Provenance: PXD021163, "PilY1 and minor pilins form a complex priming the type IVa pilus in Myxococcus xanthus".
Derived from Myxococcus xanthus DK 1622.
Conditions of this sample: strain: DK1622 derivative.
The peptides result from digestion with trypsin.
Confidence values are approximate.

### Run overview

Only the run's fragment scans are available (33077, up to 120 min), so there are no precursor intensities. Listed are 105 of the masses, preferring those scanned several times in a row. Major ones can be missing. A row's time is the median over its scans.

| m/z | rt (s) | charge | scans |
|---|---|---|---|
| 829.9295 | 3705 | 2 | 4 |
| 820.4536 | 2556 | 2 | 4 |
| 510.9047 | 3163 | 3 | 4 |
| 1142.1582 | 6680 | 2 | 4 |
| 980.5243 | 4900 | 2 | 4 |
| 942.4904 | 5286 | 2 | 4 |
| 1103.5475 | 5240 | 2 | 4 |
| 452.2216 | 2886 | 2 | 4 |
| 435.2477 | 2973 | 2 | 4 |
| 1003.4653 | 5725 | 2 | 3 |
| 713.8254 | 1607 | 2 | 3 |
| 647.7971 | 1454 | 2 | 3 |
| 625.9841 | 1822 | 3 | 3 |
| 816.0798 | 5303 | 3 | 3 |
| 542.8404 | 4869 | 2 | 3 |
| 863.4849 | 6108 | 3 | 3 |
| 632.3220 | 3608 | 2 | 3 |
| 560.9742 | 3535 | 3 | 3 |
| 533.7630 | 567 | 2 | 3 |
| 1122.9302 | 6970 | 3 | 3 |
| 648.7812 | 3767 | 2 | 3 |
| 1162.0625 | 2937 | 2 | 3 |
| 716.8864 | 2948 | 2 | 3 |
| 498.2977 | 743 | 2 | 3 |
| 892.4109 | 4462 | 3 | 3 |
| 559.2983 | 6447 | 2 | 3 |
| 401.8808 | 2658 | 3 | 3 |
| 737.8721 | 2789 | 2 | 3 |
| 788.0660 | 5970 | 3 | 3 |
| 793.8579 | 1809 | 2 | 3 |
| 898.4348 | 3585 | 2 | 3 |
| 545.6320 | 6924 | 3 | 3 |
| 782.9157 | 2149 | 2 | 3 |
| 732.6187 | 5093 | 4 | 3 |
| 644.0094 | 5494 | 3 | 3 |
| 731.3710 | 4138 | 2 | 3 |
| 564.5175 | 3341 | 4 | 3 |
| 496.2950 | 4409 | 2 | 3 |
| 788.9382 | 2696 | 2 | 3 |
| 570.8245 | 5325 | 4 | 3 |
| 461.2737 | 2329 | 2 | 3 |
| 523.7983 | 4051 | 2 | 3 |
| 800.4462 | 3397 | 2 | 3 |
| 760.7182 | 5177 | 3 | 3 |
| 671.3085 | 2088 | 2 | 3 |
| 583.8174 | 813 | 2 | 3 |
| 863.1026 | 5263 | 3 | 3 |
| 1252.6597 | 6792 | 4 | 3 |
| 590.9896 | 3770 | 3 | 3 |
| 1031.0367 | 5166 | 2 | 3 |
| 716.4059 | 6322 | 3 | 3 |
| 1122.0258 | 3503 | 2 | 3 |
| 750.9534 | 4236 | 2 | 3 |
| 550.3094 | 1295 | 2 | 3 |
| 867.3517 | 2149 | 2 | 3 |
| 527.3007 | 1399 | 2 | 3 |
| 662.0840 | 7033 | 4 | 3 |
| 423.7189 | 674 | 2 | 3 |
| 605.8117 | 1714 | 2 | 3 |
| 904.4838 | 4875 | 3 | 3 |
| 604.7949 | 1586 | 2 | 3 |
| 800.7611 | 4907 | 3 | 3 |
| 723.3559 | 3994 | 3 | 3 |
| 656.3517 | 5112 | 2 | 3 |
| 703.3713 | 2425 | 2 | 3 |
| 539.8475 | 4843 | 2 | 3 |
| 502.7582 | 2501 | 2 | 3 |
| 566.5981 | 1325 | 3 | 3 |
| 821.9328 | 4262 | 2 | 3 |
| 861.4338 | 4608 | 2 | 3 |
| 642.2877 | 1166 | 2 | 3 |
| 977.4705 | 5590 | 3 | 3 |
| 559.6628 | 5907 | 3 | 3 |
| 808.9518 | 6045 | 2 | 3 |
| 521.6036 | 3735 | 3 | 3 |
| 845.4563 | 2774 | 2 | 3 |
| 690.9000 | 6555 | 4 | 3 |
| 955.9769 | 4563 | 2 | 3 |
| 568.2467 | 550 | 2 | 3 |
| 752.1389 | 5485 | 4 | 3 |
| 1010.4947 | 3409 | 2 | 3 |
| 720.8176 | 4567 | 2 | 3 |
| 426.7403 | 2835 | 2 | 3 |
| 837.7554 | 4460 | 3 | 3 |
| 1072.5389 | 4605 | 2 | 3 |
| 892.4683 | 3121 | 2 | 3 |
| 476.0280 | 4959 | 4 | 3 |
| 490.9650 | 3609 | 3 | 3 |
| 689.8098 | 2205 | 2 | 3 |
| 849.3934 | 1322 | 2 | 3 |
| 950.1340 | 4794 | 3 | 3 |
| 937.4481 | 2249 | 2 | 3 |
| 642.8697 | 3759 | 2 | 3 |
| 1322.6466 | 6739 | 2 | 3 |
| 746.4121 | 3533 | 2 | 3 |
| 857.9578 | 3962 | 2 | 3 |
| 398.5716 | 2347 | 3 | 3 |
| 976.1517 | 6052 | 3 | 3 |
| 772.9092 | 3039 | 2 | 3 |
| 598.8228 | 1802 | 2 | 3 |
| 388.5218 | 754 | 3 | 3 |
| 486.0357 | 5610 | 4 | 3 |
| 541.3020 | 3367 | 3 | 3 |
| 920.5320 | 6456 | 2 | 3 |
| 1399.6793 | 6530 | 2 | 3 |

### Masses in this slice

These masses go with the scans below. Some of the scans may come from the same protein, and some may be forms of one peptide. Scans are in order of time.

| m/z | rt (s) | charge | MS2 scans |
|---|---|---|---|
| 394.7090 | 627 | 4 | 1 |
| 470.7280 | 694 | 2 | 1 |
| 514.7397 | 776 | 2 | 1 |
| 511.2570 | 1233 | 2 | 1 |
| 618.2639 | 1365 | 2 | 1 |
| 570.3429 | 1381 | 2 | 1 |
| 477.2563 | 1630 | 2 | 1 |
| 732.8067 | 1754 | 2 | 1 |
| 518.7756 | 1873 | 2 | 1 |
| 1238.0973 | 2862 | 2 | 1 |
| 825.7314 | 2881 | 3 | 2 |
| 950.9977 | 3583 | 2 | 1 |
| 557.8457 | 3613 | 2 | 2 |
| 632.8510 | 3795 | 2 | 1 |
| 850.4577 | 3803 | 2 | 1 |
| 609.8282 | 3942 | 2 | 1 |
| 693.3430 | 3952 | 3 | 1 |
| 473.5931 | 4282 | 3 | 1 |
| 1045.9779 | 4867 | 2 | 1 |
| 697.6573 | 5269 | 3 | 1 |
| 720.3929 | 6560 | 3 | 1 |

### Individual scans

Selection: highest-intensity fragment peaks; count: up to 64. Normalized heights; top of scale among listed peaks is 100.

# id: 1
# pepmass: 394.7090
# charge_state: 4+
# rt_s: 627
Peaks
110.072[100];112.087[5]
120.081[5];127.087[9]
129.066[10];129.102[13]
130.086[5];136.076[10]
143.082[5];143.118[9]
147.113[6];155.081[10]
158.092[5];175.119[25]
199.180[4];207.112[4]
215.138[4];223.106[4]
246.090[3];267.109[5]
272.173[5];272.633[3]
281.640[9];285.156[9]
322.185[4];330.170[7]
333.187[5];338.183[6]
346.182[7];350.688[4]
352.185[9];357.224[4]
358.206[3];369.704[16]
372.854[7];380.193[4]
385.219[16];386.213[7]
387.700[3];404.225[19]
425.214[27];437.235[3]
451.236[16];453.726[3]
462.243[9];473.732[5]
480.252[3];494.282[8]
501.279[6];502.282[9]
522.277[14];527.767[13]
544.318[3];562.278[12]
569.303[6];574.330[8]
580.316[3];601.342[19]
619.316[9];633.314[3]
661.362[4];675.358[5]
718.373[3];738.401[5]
Best candidate: RVEHHELIHSYR
Confidence: 99%
Fragment annotation:
110.072: imm(H)
112.087: imm(R-NH3)
120.081: b2-NH3(2+)
136.076: imm(Y)
158.092: y1-NH3
175.119: y1
267.109: int EH
272.633: y4-H2O(2+)
281.640: y4(2+)
330.170: b5(2+)
338.183: y2
352.185: y8(3+)
357.224: a3
380.193: int HEL
385.219: b3
386.213: y6-NH3(2+)
425.214: y3
451.236: b7(2+)
494.282: a4
522.277: b4
562.278: y4
675.358: y5

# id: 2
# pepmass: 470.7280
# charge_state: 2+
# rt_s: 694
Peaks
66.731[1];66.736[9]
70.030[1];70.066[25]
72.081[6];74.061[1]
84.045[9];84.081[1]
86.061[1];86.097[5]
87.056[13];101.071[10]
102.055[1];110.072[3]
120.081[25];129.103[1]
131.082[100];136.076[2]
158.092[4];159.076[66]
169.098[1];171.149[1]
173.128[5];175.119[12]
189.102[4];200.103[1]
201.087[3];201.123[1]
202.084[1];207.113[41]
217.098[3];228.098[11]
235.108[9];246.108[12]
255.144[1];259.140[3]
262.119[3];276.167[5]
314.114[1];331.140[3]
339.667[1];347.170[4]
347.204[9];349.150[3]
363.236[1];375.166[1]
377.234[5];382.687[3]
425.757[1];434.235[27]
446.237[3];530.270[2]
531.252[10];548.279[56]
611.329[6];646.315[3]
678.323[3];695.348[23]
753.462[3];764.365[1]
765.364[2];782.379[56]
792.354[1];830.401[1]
Best candidate: SASFNSATR
Confidence: 99%
Fragment annotation:
74.061: imm(T)
87.056: imm(N)
120.081: imm(F)
131.082: a2
158.092: y1-NH3
159.076: b2
175.119: y1
202.084: int NS
207.113: int SF-CO
217.098: int SF-H2O
228.098: b3-H2O
235.108: int SF
246.108: b3
259.140: y2-NH3
262.119: int FN
276.167: y2
331.140: int SFN-H2O
339.667: y6-NH3(2+)
347.204: y3
349.150: int SFN
375.166: b4-H2O
382.687: y7-H2O(2+)
434.235: y4
530.270: y5-H2O
531.252: y5-NH3
548.279: y5
678.323: y6-NH3
695.348: y6
764.365: y7-H2O
782.379: y7

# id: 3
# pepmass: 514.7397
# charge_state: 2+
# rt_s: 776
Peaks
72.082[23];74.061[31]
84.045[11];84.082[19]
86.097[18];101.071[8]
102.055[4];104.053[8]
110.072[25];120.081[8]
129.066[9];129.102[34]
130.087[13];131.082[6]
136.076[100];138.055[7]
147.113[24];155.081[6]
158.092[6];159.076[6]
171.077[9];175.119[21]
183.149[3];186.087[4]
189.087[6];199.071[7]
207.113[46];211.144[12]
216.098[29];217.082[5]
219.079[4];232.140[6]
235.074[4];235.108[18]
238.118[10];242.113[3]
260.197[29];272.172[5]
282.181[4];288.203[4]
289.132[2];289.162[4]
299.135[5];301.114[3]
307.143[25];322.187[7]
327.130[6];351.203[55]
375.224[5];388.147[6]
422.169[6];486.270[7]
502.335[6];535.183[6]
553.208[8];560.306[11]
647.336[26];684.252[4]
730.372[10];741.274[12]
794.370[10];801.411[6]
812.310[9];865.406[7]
Best candidate: YAM(+15.99)SGGADLK
Confidence: 99%
Fragment annotation:
84.082: imm(K-NH3)
86.097: imm(L/I)
104.053: imm(M)
129.102: y1-H2O
130.087: y1-NH3
136.076: imm(Y)
147.113: y1
186.087: int GGA
207.113: a2
235.108: b2
260.197: y2
301.114: int GGAD
375.224: y3
560.306: y6
647.336: y7
730.372: y8-CH4SO
794.370: y8
801.411: y9-CH4SO
865.406: y9
Another precursor seems to contribute: TNAGMMDC(+57.02)K [z=2] - b2 216.098, y2 307.143, y3 422.169, y4 553.208, y5 684.252, y6 741.274, y7 812.310

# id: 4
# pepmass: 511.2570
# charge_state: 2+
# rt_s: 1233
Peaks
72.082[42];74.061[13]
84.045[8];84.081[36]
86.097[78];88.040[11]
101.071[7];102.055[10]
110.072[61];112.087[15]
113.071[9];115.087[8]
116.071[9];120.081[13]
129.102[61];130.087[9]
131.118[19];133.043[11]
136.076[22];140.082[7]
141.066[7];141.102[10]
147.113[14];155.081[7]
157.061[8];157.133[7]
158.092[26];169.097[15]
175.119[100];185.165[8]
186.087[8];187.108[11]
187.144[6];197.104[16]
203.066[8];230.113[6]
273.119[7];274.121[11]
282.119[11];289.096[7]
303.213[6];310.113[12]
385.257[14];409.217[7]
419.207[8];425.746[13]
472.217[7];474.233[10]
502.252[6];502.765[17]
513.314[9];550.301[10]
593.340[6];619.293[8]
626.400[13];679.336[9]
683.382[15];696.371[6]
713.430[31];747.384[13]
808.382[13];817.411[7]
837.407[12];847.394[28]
Best candidate: GREEFLDR
Confidence: 99%
Fragment annotation:
84.045: imm(E-H2O)
86.097: imm(L/I)
88.040: imm(D)
102.055: imm(E)
112.087: imm(R-NH3)
120.081: imm(F)
158.092: y1-NH3
175.119: y1
197.104: b2-NH3
273.119: y2-NH3
472.217: b4
474.233: y7-NH3(2+)
502.252: precursor-H2O(2+)
550.301: y4
619.293: b5
679.336: y5
808.382: y6
847.394: b7

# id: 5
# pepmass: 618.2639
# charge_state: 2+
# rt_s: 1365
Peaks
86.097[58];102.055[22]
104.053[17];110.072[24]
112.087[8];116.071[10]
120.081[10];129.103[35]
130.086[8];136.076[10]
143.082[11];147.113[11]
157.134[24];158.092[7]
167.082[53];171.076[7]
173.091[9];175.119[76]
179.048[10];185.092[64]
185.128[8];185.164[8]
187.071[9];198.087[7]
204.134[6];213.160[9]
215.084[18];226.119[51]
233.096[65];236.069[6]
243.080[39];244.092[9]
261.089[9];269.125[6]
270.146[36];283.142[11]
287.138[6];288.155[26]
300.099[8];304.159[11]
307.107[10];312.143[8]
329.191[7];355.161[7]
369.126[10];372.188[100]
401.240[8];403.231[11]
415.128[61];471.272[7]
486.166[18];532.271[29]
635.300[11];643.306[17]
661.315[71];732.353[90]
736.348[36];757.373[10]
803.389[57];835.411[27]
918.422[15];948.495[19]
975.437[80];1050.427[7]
Best candidate: EMGDAAEEVER
Confidence: 99%
Fragment annotation:
102.055: a1
104.053: imm(M)
112.087: imm(R-NH3)
143.082: int AA
158.092: y1-NH3
175.119: y1
187.071: int DA
233.096: a2
243.080: b2-H2O
244.092: int GDA
261.089: b2
287.138: y2-NH3
300.099: b3-H2O
304.159: y2
403.231: y3
415.128: b4-H2O
486.166: b5-H2O
532.271: y4
643.306: y5-H2O
661.315: y5
732.353: y6
803.389: y7
918.422: y8
975.437: y9
Another precursor seems to contribute: STVLVTGESGTGK [z=2] - y1 147.113, y2 204.134, b3 288.155, b4 401.240, y7 635.300, y8 736.348, y9 835.411, y10 948.495

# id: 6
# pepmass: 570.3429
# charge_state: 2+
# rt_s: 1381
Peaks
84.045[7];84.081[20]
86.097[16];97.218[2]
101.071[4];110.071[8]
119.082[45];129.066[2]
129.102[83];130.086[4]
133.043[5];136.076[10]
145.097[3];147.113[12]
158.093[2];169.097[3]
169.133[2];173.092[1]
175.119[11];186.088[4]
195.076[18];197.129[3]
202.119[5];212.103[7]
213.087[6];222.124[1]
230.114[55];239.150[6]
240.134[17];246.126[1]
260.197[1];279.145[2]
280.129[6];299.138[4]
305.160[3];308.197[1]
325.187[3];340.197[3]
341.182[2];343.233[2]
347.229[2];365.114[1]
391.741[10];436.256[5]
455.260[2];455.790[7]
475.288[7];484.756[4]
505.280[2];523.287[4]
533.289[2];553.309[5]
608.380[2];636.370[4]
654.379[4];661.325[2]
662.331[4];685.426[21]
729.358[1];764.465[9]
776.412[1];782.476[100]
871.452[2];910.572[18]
Best candidate: TQKPPIGASLK
Confidence: 99%
Fragment annotation:
84.045: imm(Q-NH3)
84.081: imm(K-NH3)
86.097: imm(L/I)
101.071: imm(Q)
129.066: int GA
129.102: y1-H2O
130.086: y1-NH3
147.113: y1
202.119: a2
212.103: b2-H2O
213.087: b2-NH3
230.114: b2
260.197: y2
308.197: int PPI
340.197: b3-H2O
341.182: b3-NH3
347.229: y3
391.741: y8(2+)
436.256: int PPIGA
455.260: b4
455.790: y9(2+)
475.288: y5
523.287: int PPIGAS
685.426: y7
764.465: y8-H2O
782.476: y8
910.572: y9

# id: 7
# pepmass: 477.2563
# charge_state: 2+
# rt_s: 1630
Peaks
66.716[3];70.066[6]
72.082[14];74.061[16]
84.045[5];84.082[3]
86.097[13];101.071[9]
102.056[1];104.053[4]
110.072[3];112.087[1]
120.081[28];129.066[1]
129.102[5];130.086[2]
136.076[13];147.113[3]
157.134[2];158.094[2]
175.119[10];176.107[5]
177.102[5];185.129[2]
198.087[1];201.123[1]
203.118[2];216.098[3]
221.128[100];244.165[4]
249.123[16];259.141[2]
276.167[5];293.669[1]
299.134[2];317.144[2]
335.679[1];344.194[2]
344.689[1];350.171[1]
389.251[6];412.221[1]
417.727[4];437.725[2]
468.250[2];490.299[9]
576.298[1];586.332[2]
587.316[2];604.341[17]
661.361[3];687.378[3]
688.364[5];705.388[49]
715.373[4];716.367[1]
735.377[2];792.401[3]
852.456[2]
Best candidate: TFTNTLTR
Confidence: 99%
Fragment annotation:
74.061: a1
86.097: imm(L/I)
112.087: imm(R-NH3)
120.081: imm(F)
158.094: y1-NH3
175.119: y1
198.087: int TN-H2O
216.098: int TN
221.128: a2
249.123: b2
259.141: y2-NH3
276.167: y2
293.669: y5-H2O(2+)
299.134: int TNT-H2O
317.144: int TNT
344.194: y6-H2O(2+)
350.171: b3
389.251: y3
417.727: y7-H2O(2+)
468.250: precursor-H2O(2+)
490.299: y4
586.332: y5-H2O
587.316: y5-NH3
604.341: y5
687.378: y6-H2O
688.364: y6-NH3
705.388: y6
852.456: y7

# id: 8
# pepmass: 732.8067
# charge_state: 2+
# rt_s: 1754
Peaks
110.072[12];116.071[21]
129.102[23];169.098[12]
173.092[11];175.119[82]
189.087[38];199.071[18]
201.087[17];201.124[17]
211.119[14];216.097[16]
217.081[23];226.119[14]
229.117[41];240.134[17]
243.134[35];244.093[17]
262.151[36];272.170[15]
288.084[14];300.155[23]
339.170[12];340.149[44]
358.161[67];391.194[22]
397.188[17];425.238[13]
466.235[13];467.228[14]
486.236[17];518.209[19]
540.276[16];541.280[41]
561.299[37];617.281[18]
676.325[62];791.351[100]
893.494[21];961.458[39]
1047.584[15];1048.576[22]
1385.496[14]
Best candidate: DTDGDGLDDGLESR
Confidence: 99%
Fragment annotation:
175.119: y1
189.087: a2
199.071: b2-H2O
201.124: int LD-CO
217.081: b2
229.117: int LD
243.134: int LE
262.151: y2
288.084: int DGD
300.155: int GLE
391.194: y3
561.299: y5
676.325: y6
791.351: y7
961.458: y9

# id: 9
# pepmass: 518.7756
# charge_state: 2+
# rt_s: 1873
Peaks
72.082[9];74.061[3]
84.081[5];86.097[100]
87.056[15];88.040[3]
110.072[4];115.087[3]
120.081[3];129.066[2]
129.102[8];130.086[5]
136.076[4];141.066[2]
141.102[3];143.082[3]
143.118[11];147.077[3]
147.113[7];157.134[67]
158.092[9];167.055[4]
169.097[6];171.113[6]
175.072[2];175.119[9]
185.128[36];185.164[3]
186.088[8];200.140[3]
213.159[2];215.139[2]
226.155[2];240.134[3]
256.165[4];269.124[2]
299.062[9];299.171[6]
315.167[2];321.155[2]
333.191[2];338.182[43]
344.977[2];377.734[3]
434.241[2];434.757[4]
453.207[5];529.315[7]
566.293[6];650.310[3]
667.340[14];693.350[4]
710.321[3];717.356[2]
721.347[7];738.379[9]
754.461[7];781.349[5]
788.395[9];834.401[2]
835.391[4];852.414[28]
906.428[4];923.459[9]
Best candidate: LANATLDYR
Confidence: 99%
Fragment annotation:
74.061: imm(T)
86.097: imm(L/I)
87.056: imm(N)
88.040: imm(D)
136.076: imm(Y)
157.134: a2
158.092: y1-NH3
175.119: y1
185.128: b2
186.088: int AN
215.139: int TL
299.171: b3
321.155: y2-NH3
338.182: y2
453.207: y3
566.293: y4
650.310: y5-NH3
667.340: y5
721.347: y6-NH3
738.379: y6
835.391: y7-NH3
852.414: y7
906.428: y8-NH3
923.459: y8
Another precursor seems to contribute: ALAAEM(+15.99)TWK [z=2] - y1 147.113, b3 256.165, y2 333.191, y3 434.241, y5 710.321, y6 781.349

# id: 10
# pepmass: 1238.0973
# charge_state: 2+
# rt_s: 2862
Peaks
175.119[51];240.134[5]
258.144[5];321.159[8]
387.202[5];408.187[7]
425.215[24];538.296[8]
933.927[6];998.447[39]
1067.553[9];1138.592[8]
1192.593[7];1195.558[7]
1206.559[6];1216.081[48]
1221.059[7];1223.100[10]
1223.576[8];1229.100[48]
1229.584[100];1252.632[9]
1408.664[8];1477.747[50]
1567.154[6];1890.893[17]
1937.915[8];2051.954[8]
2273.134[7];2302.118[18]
Best candidate: AVSFYGGC(+57.02)RPQNAGTTQAALSYR
Confidence: 90%
Fragment annotation:
175.119: y1
240.134: b3-H2O
258.144: b3
321.159: y2-NH3
387.202: b4-H2O
408.187: y3-NH3
425.215: y3
538.296: y4
933.927: b18(2+)
998.447: b9
1067.553: y10
1138.592: y11
1206.559: b11-NH3
1223.576: b11
1229.100: precursor-H2O(2+)
1229.584: precursor-NH3(2+)
1252.632: y12
1408.664: b13
1477.747: y14
1890.893: y18-NH3
1937.915: b19

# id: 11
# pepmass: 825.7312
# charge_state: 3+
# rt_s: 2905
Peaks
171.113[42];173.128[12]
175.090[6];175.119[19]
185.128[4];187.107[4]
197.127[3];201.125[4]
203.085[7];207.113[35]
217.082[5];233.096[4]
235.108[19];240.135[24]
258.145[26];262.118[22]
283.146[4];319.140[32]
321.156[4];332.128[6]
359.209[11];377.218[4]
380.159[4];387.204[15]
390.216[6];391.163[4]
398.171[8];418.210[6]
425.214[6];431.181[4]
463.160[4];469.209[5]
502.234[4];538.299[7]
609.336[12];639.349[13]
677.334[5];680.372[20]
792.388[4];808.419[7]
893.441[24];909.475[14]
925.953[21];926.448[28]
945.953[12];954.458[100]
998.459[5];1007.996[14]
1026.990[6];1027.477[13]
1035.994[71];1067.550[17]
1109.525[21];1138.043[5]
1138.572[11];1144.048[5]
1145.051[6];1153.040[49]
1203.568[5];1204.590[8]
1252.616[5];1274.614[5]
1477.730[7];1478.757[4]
Same neutral mass as scan 10, at another charge. Shared peaks include scan 10's b9, y1, y3, y4, y10, y11, y12 and y14.
Best candidate: AVSFYGGC(+57.02)RPQNAGTTQAALSYR
Confidence: 99%
Fragment annotation:
171.113: b2
173.128: int LS-CO
175.119: y1
185.128: int AL
187.107: int VS
201.125: int LS
207.113: int SF-CO
235.108: int SF
240.135: b3-H2O
258.145: b3
321.156: y2-NH3
380.159: int SFY-H2O
387.204: b4-H2O
398.171: int SFY
425.214: y3
431.181: int GGC(+57.02)R
538.299: y4
609.336: y5
680.372: y6
909.475: y8
925.953: y17(2+)
926.448: y17(2+) M+1
945.953: y18-NH3(2+)
954.458: y18(2+)
998.459: b9
1026.990: y19-H2O(2+)
1027.477: y19-NH3(2+)
1035.994: y19(2+)
1067.550: y10
1109.525: y20(2+)
1138.572: y11
1144.048: y21-H2O(2+)
1153.040: y21(2+)
1252.616: y12
1477.730: y14

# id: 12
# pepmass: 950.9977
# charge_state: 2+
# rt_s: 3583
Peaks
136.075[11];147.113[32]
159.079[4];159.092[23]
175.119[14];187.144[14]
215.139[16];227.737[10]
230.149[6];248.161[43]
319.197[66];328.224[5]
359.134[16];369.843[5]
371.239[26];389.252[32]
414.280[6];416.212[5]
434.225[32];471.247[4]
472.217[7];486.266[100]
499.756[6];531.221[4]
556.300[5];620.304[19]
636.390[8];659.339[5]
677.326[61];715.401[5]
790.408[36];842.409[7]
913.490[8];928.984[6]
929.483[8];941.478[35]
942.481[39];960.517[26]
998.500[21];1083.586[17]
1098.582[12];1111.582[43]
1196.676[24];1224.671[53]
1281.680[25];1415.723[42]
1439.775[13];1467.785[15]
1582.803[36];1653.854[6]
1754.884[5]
Best candidate: TIRDGNNAVGIIGWDATK
Confidence: 99%
Fragment annotation:
147.113: y1
159.092: imm(W)
187.144: a2
215.139: b2
230.149: y2-H2O
248.161: y2
319.197: y3
359.134: int GWD
371.239: b3
416.212: y4-H2O
434.225: y4
471.247: b9(2+)
472.217: int IGWD
486.266: b4
499.756: b10(2+)
556.300: b11(2+)
620.304: y5
677.326: y6
790.408: y7
842.409: b8
913.490: a9
941.478: b9
942.481: precursor-NH3(2+)
960.517: y9
998.500: b10
1083.586: a11
1111.582: b11
1196.676: a12
1224.671: b12
1281.680: b13
1415.723: y14
1439.775: a14
1467.785: b14
1582.803: b15
1653.854: b16
1754.884: b17

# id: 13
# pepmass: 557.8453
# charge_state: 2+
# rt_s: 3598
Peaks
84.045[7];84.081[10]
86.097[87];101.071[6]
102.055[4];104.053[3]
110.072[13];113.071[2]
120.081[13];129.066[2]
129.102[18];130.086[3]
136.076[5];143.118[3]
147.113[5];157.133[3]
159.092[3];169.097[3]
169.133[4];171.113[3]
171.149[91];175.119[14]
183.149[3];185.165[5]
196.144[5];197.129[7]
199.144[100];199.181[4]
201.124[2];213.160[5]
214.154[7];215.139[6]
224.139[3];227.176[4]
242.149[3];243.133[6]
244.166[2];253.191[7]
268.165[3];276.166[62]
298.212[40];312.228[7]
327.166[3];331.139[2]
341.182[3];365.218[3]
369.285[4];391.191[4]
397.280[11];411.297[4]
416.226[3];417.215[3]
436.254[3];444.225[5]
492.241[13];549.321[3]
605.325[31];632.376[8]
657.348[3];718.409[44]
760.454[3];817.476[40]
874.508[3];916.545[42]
Best candidate: VVVVILTDTR
Confidence: 99%
Fragment annotation:
86.097: imm(L/I)
171.149: a2
175.119: y1
185.165: int VI-CO
197.129: int LT-H2O
199.144: b2
199.181: int IL-CO
213.160: int VI
215.139: int LT
227.176: int IL
276.166: y2
298.212: b3
312.228: int VVI
369.285: a4
391.191: y3
397.280: b4
411.297: int VVVI
492.241: y4
605.325: y5
718.409: y6
817.476: y7
916.545: y8
Another precursor seems to contribute: QILEPVAFAK [z=2] - y1 147.113, b2 242.149, y3 365.218, y4 436.254, y6 632.376, y8 874.508

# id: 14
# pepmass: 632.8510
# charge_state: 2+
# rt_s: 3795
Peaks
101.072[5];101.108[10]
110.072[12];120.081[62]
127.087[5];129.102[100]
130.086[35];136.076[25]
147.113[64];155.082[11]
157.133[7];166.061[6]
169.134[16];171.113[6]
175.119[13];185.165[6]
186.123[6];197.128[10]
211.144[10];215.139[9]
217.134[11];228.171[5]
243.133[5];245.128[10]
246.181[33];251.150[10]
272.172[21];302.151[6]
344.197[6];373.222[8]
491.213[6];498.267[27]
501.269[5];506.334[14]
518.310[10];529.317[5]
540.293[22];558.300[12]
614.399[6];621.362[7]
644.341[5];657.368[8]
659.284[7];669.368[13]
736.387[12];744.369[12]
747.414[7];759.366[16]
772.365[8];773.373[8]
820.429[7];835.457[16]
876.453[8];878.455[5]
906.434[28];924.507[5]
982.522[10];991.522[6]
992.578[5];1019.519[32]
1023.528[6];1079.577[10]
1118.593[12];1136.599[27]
Best candidate: KGPFVDDFLVK
Confidence: 99%
Fragment annotation:
101.108: a1
120.081: imm(F)
127.087: int GP-CO
129.102: y1-H2O
130.086: y1-NH3
147.113: y1
155.082: int GP
186.123: b2
217.134: int PF-CO
228.171: y2-H2O
245.128: int PF
246.181: y2
302.151: int GPF
344.197: int PFV
491.213: int DDFL
506.334: y4
529.317: b5
540.293: y9(2+)
621.362: y5
644.341: b6
736.387: y6
759.366: b7
835.457: y7
906.434: b8
982.522: y8
991.522: a9
1019.519: b9
1079.577: y9
1118.593: b10
1136.599: y10

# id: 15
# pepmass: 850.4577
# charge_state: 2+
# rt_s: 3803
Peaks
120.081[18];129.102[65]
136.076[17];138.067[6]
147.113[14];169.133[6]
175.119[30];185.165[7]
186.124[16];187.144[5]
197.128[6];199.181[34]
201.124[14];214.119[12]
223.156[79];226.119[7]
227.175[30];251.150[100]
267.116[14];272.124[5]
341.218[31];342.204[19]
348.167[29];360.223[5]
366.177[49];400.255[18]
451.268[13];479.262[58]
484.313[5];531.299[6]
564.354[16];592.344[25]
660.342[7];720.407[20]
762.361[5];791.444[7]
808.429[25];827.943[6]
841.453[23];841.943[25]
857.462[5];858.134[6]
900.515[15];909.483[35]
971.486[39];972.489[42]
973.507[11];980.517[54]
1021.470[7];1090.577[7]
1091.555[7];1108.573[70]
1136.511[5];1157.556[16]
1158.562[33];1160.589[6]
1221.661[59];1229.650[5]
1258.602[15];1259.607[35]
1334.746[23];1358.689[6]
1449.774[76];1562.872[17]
Best candidate: HLDIIQATGGVYGSIR
Confidence: 99%
Fragment annotation:
136.076: imm(Y)
175.119: y1
199.181: int II-CO
201.124: int SI
214.119: int GGV
223.156: a2
227.175: int II
251.150: b2
342.204: int LDI
348.167: b3-H2O
366.177: b3
451.268: a4
479.262: b4
564.354: a5
592.344: b5
720.407: b6
791.444: b7
808.429: y8
841.453: precursor-H2O(2+)
841.943: precursor-NH3(2+)
909.483: y9
980.517: y10
1090.577: y11-H2O
1091.555: y11-NH3
1108.573: y11
1221.661: y12
1334.746: y13
1449.774: y14
1562.872: y15

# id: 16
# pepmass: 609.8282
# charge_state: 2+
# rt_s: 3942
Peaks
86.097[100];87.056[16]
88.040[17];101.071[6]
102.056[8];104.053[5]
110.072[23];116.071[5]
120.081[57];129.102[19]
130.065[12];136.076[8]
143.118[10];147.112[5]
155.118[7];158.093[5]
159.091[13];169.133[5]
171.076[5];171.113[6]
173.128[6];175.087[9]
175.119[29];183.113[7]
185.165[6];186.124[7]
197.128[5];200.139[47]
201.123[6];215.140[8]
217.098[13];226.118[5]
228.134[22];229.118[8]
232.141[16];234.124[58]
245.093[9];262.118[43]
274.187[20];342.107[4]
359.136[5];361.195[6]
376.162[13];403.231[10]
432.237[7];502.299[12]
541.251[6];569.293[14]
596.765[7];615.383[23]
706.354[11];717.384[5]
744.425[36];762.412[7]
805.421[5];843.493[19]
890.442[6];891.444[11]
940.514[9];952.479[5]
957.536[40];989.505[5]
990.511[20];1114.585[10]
Best candidate: NFNVELVEVR
Confidence: 99%
Fragment annotation:
86.097: imm(L/I)
87.056: a1
102.056: imm(E)
120.081: imm(F)
158.093: y1-NH3
175.119: y1
201.123: int VE-CO
229.118: int VE
234.124: a2
245.093: b2-NH3
262.118: b2
274.187: y2
359.136: b3-NH3
376.162: b3
403.231: y3
502.299: y4
615.383: y5
744.425: y6
843.493: y7
940.514: y8-NH3
957.536: y8

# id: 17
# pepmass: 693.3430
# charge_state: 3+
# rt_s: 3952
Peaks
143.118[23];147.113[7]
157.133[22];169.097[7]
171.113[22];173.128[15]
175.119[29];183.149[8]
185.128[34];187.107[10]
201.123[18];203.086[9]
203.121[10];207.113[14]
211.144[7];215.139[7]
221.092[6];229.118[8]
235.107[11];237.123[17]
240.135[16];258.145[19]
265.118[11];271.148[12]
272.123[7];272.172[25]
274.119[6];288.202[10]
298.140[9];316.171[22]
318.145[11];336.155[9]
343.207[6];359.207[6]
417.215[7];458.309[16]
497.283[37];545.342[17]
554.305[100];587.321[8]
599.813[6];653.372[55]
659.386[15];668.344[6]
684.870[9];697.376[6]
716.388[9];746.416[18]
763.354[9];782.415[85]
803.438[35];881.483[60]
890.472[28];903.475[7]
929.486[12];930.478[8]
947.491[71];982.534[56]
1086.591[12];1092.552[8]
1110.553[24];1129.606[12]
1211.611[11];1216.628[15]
Best candidate: LAMVSTTYTYGSGSNSGLLR
Confidence: 99%
Fragment annotation:
157.133: a2
175.119: y1
185.128: b2
288.202: y2
316.171: b3
458.309: y4
545.342: y5
659.386: y6
746.416: y7
803.438: y8
890.472: y9
929.486: y10-H2O
947.491: y10
1092.552: y11-H2O
1110.553: y11
1211.611: y12
Another precursor seems to contribute: GLSFTVEVGPGAPR [z=2] - b2 171.113, b3 258.145, y2 272.172, y3 343.207, y5 497.283, y6 554.305, y7 653.372, y8 782.415, y9 881.483, y10 982.534, y11 1129.606, y12 1216.628

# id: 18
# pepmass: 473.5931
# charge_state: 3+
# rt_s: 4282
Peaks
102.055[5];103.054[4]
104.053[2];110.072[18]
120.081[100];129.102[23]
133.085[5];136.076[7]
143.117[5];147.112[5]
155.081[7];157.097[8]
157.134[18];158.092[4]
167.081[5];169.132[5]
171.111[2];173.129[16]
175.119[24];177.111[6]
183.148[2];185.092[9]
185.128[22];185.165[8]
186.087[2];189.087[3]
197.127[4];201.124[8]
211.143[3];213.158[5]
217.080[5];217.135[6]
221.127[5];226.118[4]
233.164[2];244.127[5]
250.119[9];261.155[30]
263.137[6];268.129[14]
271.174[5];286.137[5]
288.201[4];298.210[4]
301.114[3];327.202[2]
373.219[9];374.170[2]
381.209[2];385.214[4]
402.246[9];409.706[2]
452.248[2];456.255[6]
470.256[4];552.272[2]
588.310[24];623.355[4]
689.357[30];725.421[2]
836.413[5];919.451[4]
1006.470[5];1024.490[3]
Best candidate: LALPSTFTDANLR
Confidence: 99%
Fragment annotation:
120.081: imm(F)
157.097: int PS-CO
157.134: a2
158.092: y1-NH3
167.081: int PS-H2O
175.119: y1
183.148: int LP-CO
185.092: int PS
185.128: b2
186.087: int AN
189.087: int ST
211.143: int LP
217.080: int TD
268.129: int PST-H2O
271.174: y2-NH3
286.137: int PST
288.201: y2
298.210: b3
301.114: int DAN
385.214: y3-NH3
402.246: y3
409.706: y7-H2O(2+)
456.255: y4-NH3
552.272: y10-H2O(2+)
588.310: y5
689.357: y6
919.451: y8-H2O

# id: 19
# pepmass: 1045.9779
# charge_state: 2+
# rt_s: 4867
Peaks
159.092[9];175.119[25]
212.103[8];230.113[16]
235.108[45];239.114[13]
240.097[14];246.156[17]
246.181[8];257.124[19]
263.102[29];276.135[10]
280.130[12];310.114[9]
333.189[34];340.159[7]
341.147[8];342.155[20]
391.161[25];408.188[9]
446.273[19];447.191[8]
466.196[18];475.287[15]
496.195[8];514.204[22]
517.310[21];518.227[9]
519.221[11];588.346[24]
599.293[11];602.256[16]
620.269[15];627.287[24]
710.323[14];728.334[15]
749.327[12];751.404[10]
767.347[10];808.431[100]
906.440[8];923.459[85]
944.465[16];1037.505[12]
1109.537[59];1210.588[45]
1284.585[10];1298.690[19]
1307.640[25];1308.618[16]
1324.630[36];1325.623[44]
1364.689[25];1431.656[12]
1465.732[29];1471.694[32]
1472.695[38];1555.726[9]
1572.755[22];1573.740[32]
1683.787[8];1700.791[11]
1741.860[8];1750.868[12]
Best candidate: DFQQTFNTWDGYAALSAR
Confidence: 99%
Fragment annotation:
159.092: imm(W)
175.119: y1
212.103: int QT-H2O
230.113: int QT
235.108: a2
246.156: y2
257.124: int QQ
263.102: b2
276.135: int FQ
333.189: y3
391.161: b3
446.273: y4
517.310: y5
519.221: b4
588.346: y6
602.256: b5-H2O
620.269: b5
749.327: b6-H2O
751.404: y7
767.347: b6
808.431: y8
906.440: y9-NH3
923.459: y9
1109.537: y10
1210.588: y11
1324.630: y12
1325.623: y12 M+1
1471.694: y13
1472.695: y13 M+1
1555.726: y14-NH3
1572.755: y14
1683.787: y15-NH3
1700.791: y15

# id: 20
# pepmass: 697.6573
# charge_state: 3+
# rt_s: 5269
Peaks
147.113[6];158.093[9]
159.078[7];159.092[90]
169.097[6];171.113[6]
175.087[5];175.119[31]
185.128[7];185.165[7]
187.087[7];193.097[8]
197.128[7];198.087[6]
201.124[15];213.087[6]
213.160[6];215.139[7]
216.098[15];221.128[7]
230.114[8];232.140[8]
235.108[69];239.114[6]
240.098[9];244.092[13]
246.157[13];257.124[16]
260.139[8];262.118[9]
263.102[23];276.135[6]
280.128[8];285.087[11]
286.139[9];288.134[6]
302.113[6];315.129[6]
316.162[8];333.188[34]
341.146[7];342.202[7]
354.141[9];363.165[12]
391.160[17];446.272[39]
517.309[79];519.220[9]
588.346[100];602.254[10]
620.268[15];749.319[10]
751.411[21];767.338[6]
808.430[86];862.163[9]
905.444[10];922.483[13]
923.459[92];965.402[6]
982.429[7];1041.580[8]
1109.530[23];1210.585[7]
Same neutral mass as scan 19, in a different charge state, but 7 min later. The peaks in common include that scan's y4, y5, y6, y7, y8, y9, y10 and y11.
Best candidate: DFQQTFNTWDGYAALSAR
Confidence: 99%
Fragment annotation:
158.093: y1-NH3
159.078: int SA
159.092: imm(W)
175.119: y1
185.128: int AL
198.087: int NT-H2O
201.124: int LS
216.098: int NT
230.114: int QT
235.108: a2
246.157: y2
257.124: int QQ
260.139: int TW-CO
262.118: int FN
263.102: b2
276.135: int FQ
288.134: int TW
302.113: int WD
316.162: y3-NH3
333.188: y3
363.165: a3
391.160: b3
446.272: y4
517.309: y5
519.220: b4
588.346: y6
602.254: b5-H2O
620.268: b5
749.319: b6-H2O
751.411: y7
767.338: b6
808.430: y8
905.444: y9-H2O
923.459: y9
965.402: b8-NH3
982.429: b8
1109.530: y10
1210.585: y11

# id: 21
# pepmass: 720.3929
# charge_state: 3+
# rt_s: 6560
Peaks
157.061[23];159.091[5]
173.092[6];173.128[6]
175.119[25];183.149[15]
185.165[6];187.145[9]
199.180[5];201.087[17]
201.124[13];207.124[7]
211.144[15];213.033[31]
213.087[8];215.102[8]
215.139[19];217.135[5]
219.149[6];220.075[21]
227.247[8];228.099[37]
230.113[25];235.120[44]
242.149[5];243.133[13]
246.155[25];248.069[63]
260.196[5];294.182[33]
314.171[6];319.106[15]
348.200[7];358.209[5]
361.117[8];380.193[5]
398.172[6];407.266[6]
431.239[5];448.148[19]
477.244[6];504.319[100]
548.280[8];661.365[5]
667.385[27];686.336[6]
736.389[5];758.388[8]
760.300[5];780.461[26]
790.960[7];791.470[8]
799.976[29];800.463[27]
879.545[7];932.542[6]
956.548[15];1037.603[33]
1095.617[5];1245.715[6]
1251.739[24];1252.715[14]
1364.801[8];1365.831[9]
Best candidate: SC(+57.02)AEIPHLTLGTVLYPLFK
Confidence: 99%
Fragment annotation:
173.092: int AE-CO
173.128: int TV-CO
183.149: int IP-CO
187.145: int LT-CO
201.087: int AE
201.124: int TV
207.124: int PH-CO
211.144: int IP
215.139: int LT
220.075: a2
235.120: int PH
243.133: int EI
248.069: b2
294.182: y2
314.171: int AEI
319.106: b3
348.200: int IPH
361.117: int C(+57.02)AE
398.172: b7(2+)
407.266: y3
448.148: b4
477.244: int EIPH
504.319: y4
667.385: y5
780.461: y6
790.960: y14-H2O(2+)
791.470: y14-NH3(2+)
799.976: y14(2+)
879.545: y7
956.548: y17(2+)
1037.603: y9
1251.739: y11
1364.801: y12

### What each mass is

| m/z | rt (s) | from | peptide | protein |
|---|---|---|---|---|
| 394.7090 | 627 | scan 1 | RVEHHELIHSYR | Deoxynucleoside kinase family protein (Q1D963) |
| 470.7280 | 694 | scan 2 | SASFNSATR | Lipoprotein (Q1DDQ0) |
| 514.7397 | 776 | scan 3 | YAM(+15.99)SGGADLK | Lipoprotein (Q1DDQ0) |
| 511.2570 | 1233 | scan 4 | GREEFLDR | Deoxynucleoside kinase family protein (Q1D963) |
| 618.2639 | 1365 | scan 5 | EMGDAAEEVER | Uncharacterized protein (Q1DCH4) |
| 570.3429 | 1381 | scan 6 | TQKPPIGASLK | Lipoprotein (Q1DDQ0) |
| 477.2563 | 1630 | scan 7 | TFTNTLTR | Lipoprotein (Q1DDQ0) |
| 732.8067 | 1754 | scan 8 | DTDGDGLDDGLESR | Lipoprotein (Q1DDQ0) |
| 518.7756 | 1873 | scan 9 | LANATLDYR | Lipoprotein (Q1DDQ0) |
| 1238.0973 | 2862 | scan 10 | AVSFYGGC(+57.02)RPQNAGTTQAALSYR | Lipoprotein (Q1DDQ0) |
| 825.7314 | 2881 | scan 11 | AVSFYGGC(+57.02)RPQNAGTTQAALSYR | Lipoprotein (Q1DDQ0) |
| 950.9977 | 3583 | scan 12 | TIRDGNNAVGIIGWDATK | Lipoprotein (Q1DDQ0) |
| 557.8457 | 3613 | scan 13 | VVVVILTDTR | Lipoprotein (Q1DDQ0) |
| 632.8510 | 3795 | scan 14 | KGPFVDDFLVK | rpsS |
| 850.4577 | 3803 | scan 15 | HLDIIQATGGVYGSIR | Lipoprotein (Q1DDQ0) |
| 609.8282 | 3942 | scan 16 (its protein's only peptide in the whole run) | NFNVELVEVR | Sigma-54 factor interaction domain-containing protein (Q1CVS3) (rests on one peptide) |
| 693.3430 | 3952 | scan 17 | LAMVSTTYTYGSGSNSGLLR | Lipoprotein (Q1DDQ0) |
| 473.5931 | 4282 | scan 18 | LALPSTFTDANLR | Lipoprotein (Q1DDQ0) |
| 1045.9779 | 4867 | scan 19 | DFQQTFNTWDGYAALSAR | Lipoprotein (Q1DDQ0) |
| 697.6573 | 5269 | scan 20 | DFQQTFNTWDGYAALSAR | Lipoprotein (Q1DDQ0) |
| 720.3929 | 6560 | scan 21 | SC(+57.02)AEIPHLTLGTVLYPLFK | Uncharacterized protein (Q1DCH4) |

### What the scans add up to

- Scans 1 and 4: 2 peptides of Deoxynucleoside kinase family protein (MXAN_2591, Q1D963). These scans cover residues 70-81 and 200-207 of its 213 residues.
- Scans 2, 3, 6, 7, 8, 9, 10, 11, 12, 13, 15, 17, 18, 19 and 20: 13 peptides of Lipoprotein (MXAN_0962, Q1DDQ0). These scans cover residues 211-224, 463-493, 520-564, 679-707, 792-801, 864-879, 903-913 and 947-969 of its 1130 residues.
- Scans 5 and 21: 2 peptides of Uncharacterized protein (MXAN_1392, Q1DCH4). These scans cover residues 141-151 and 201-219 of its 374 residues.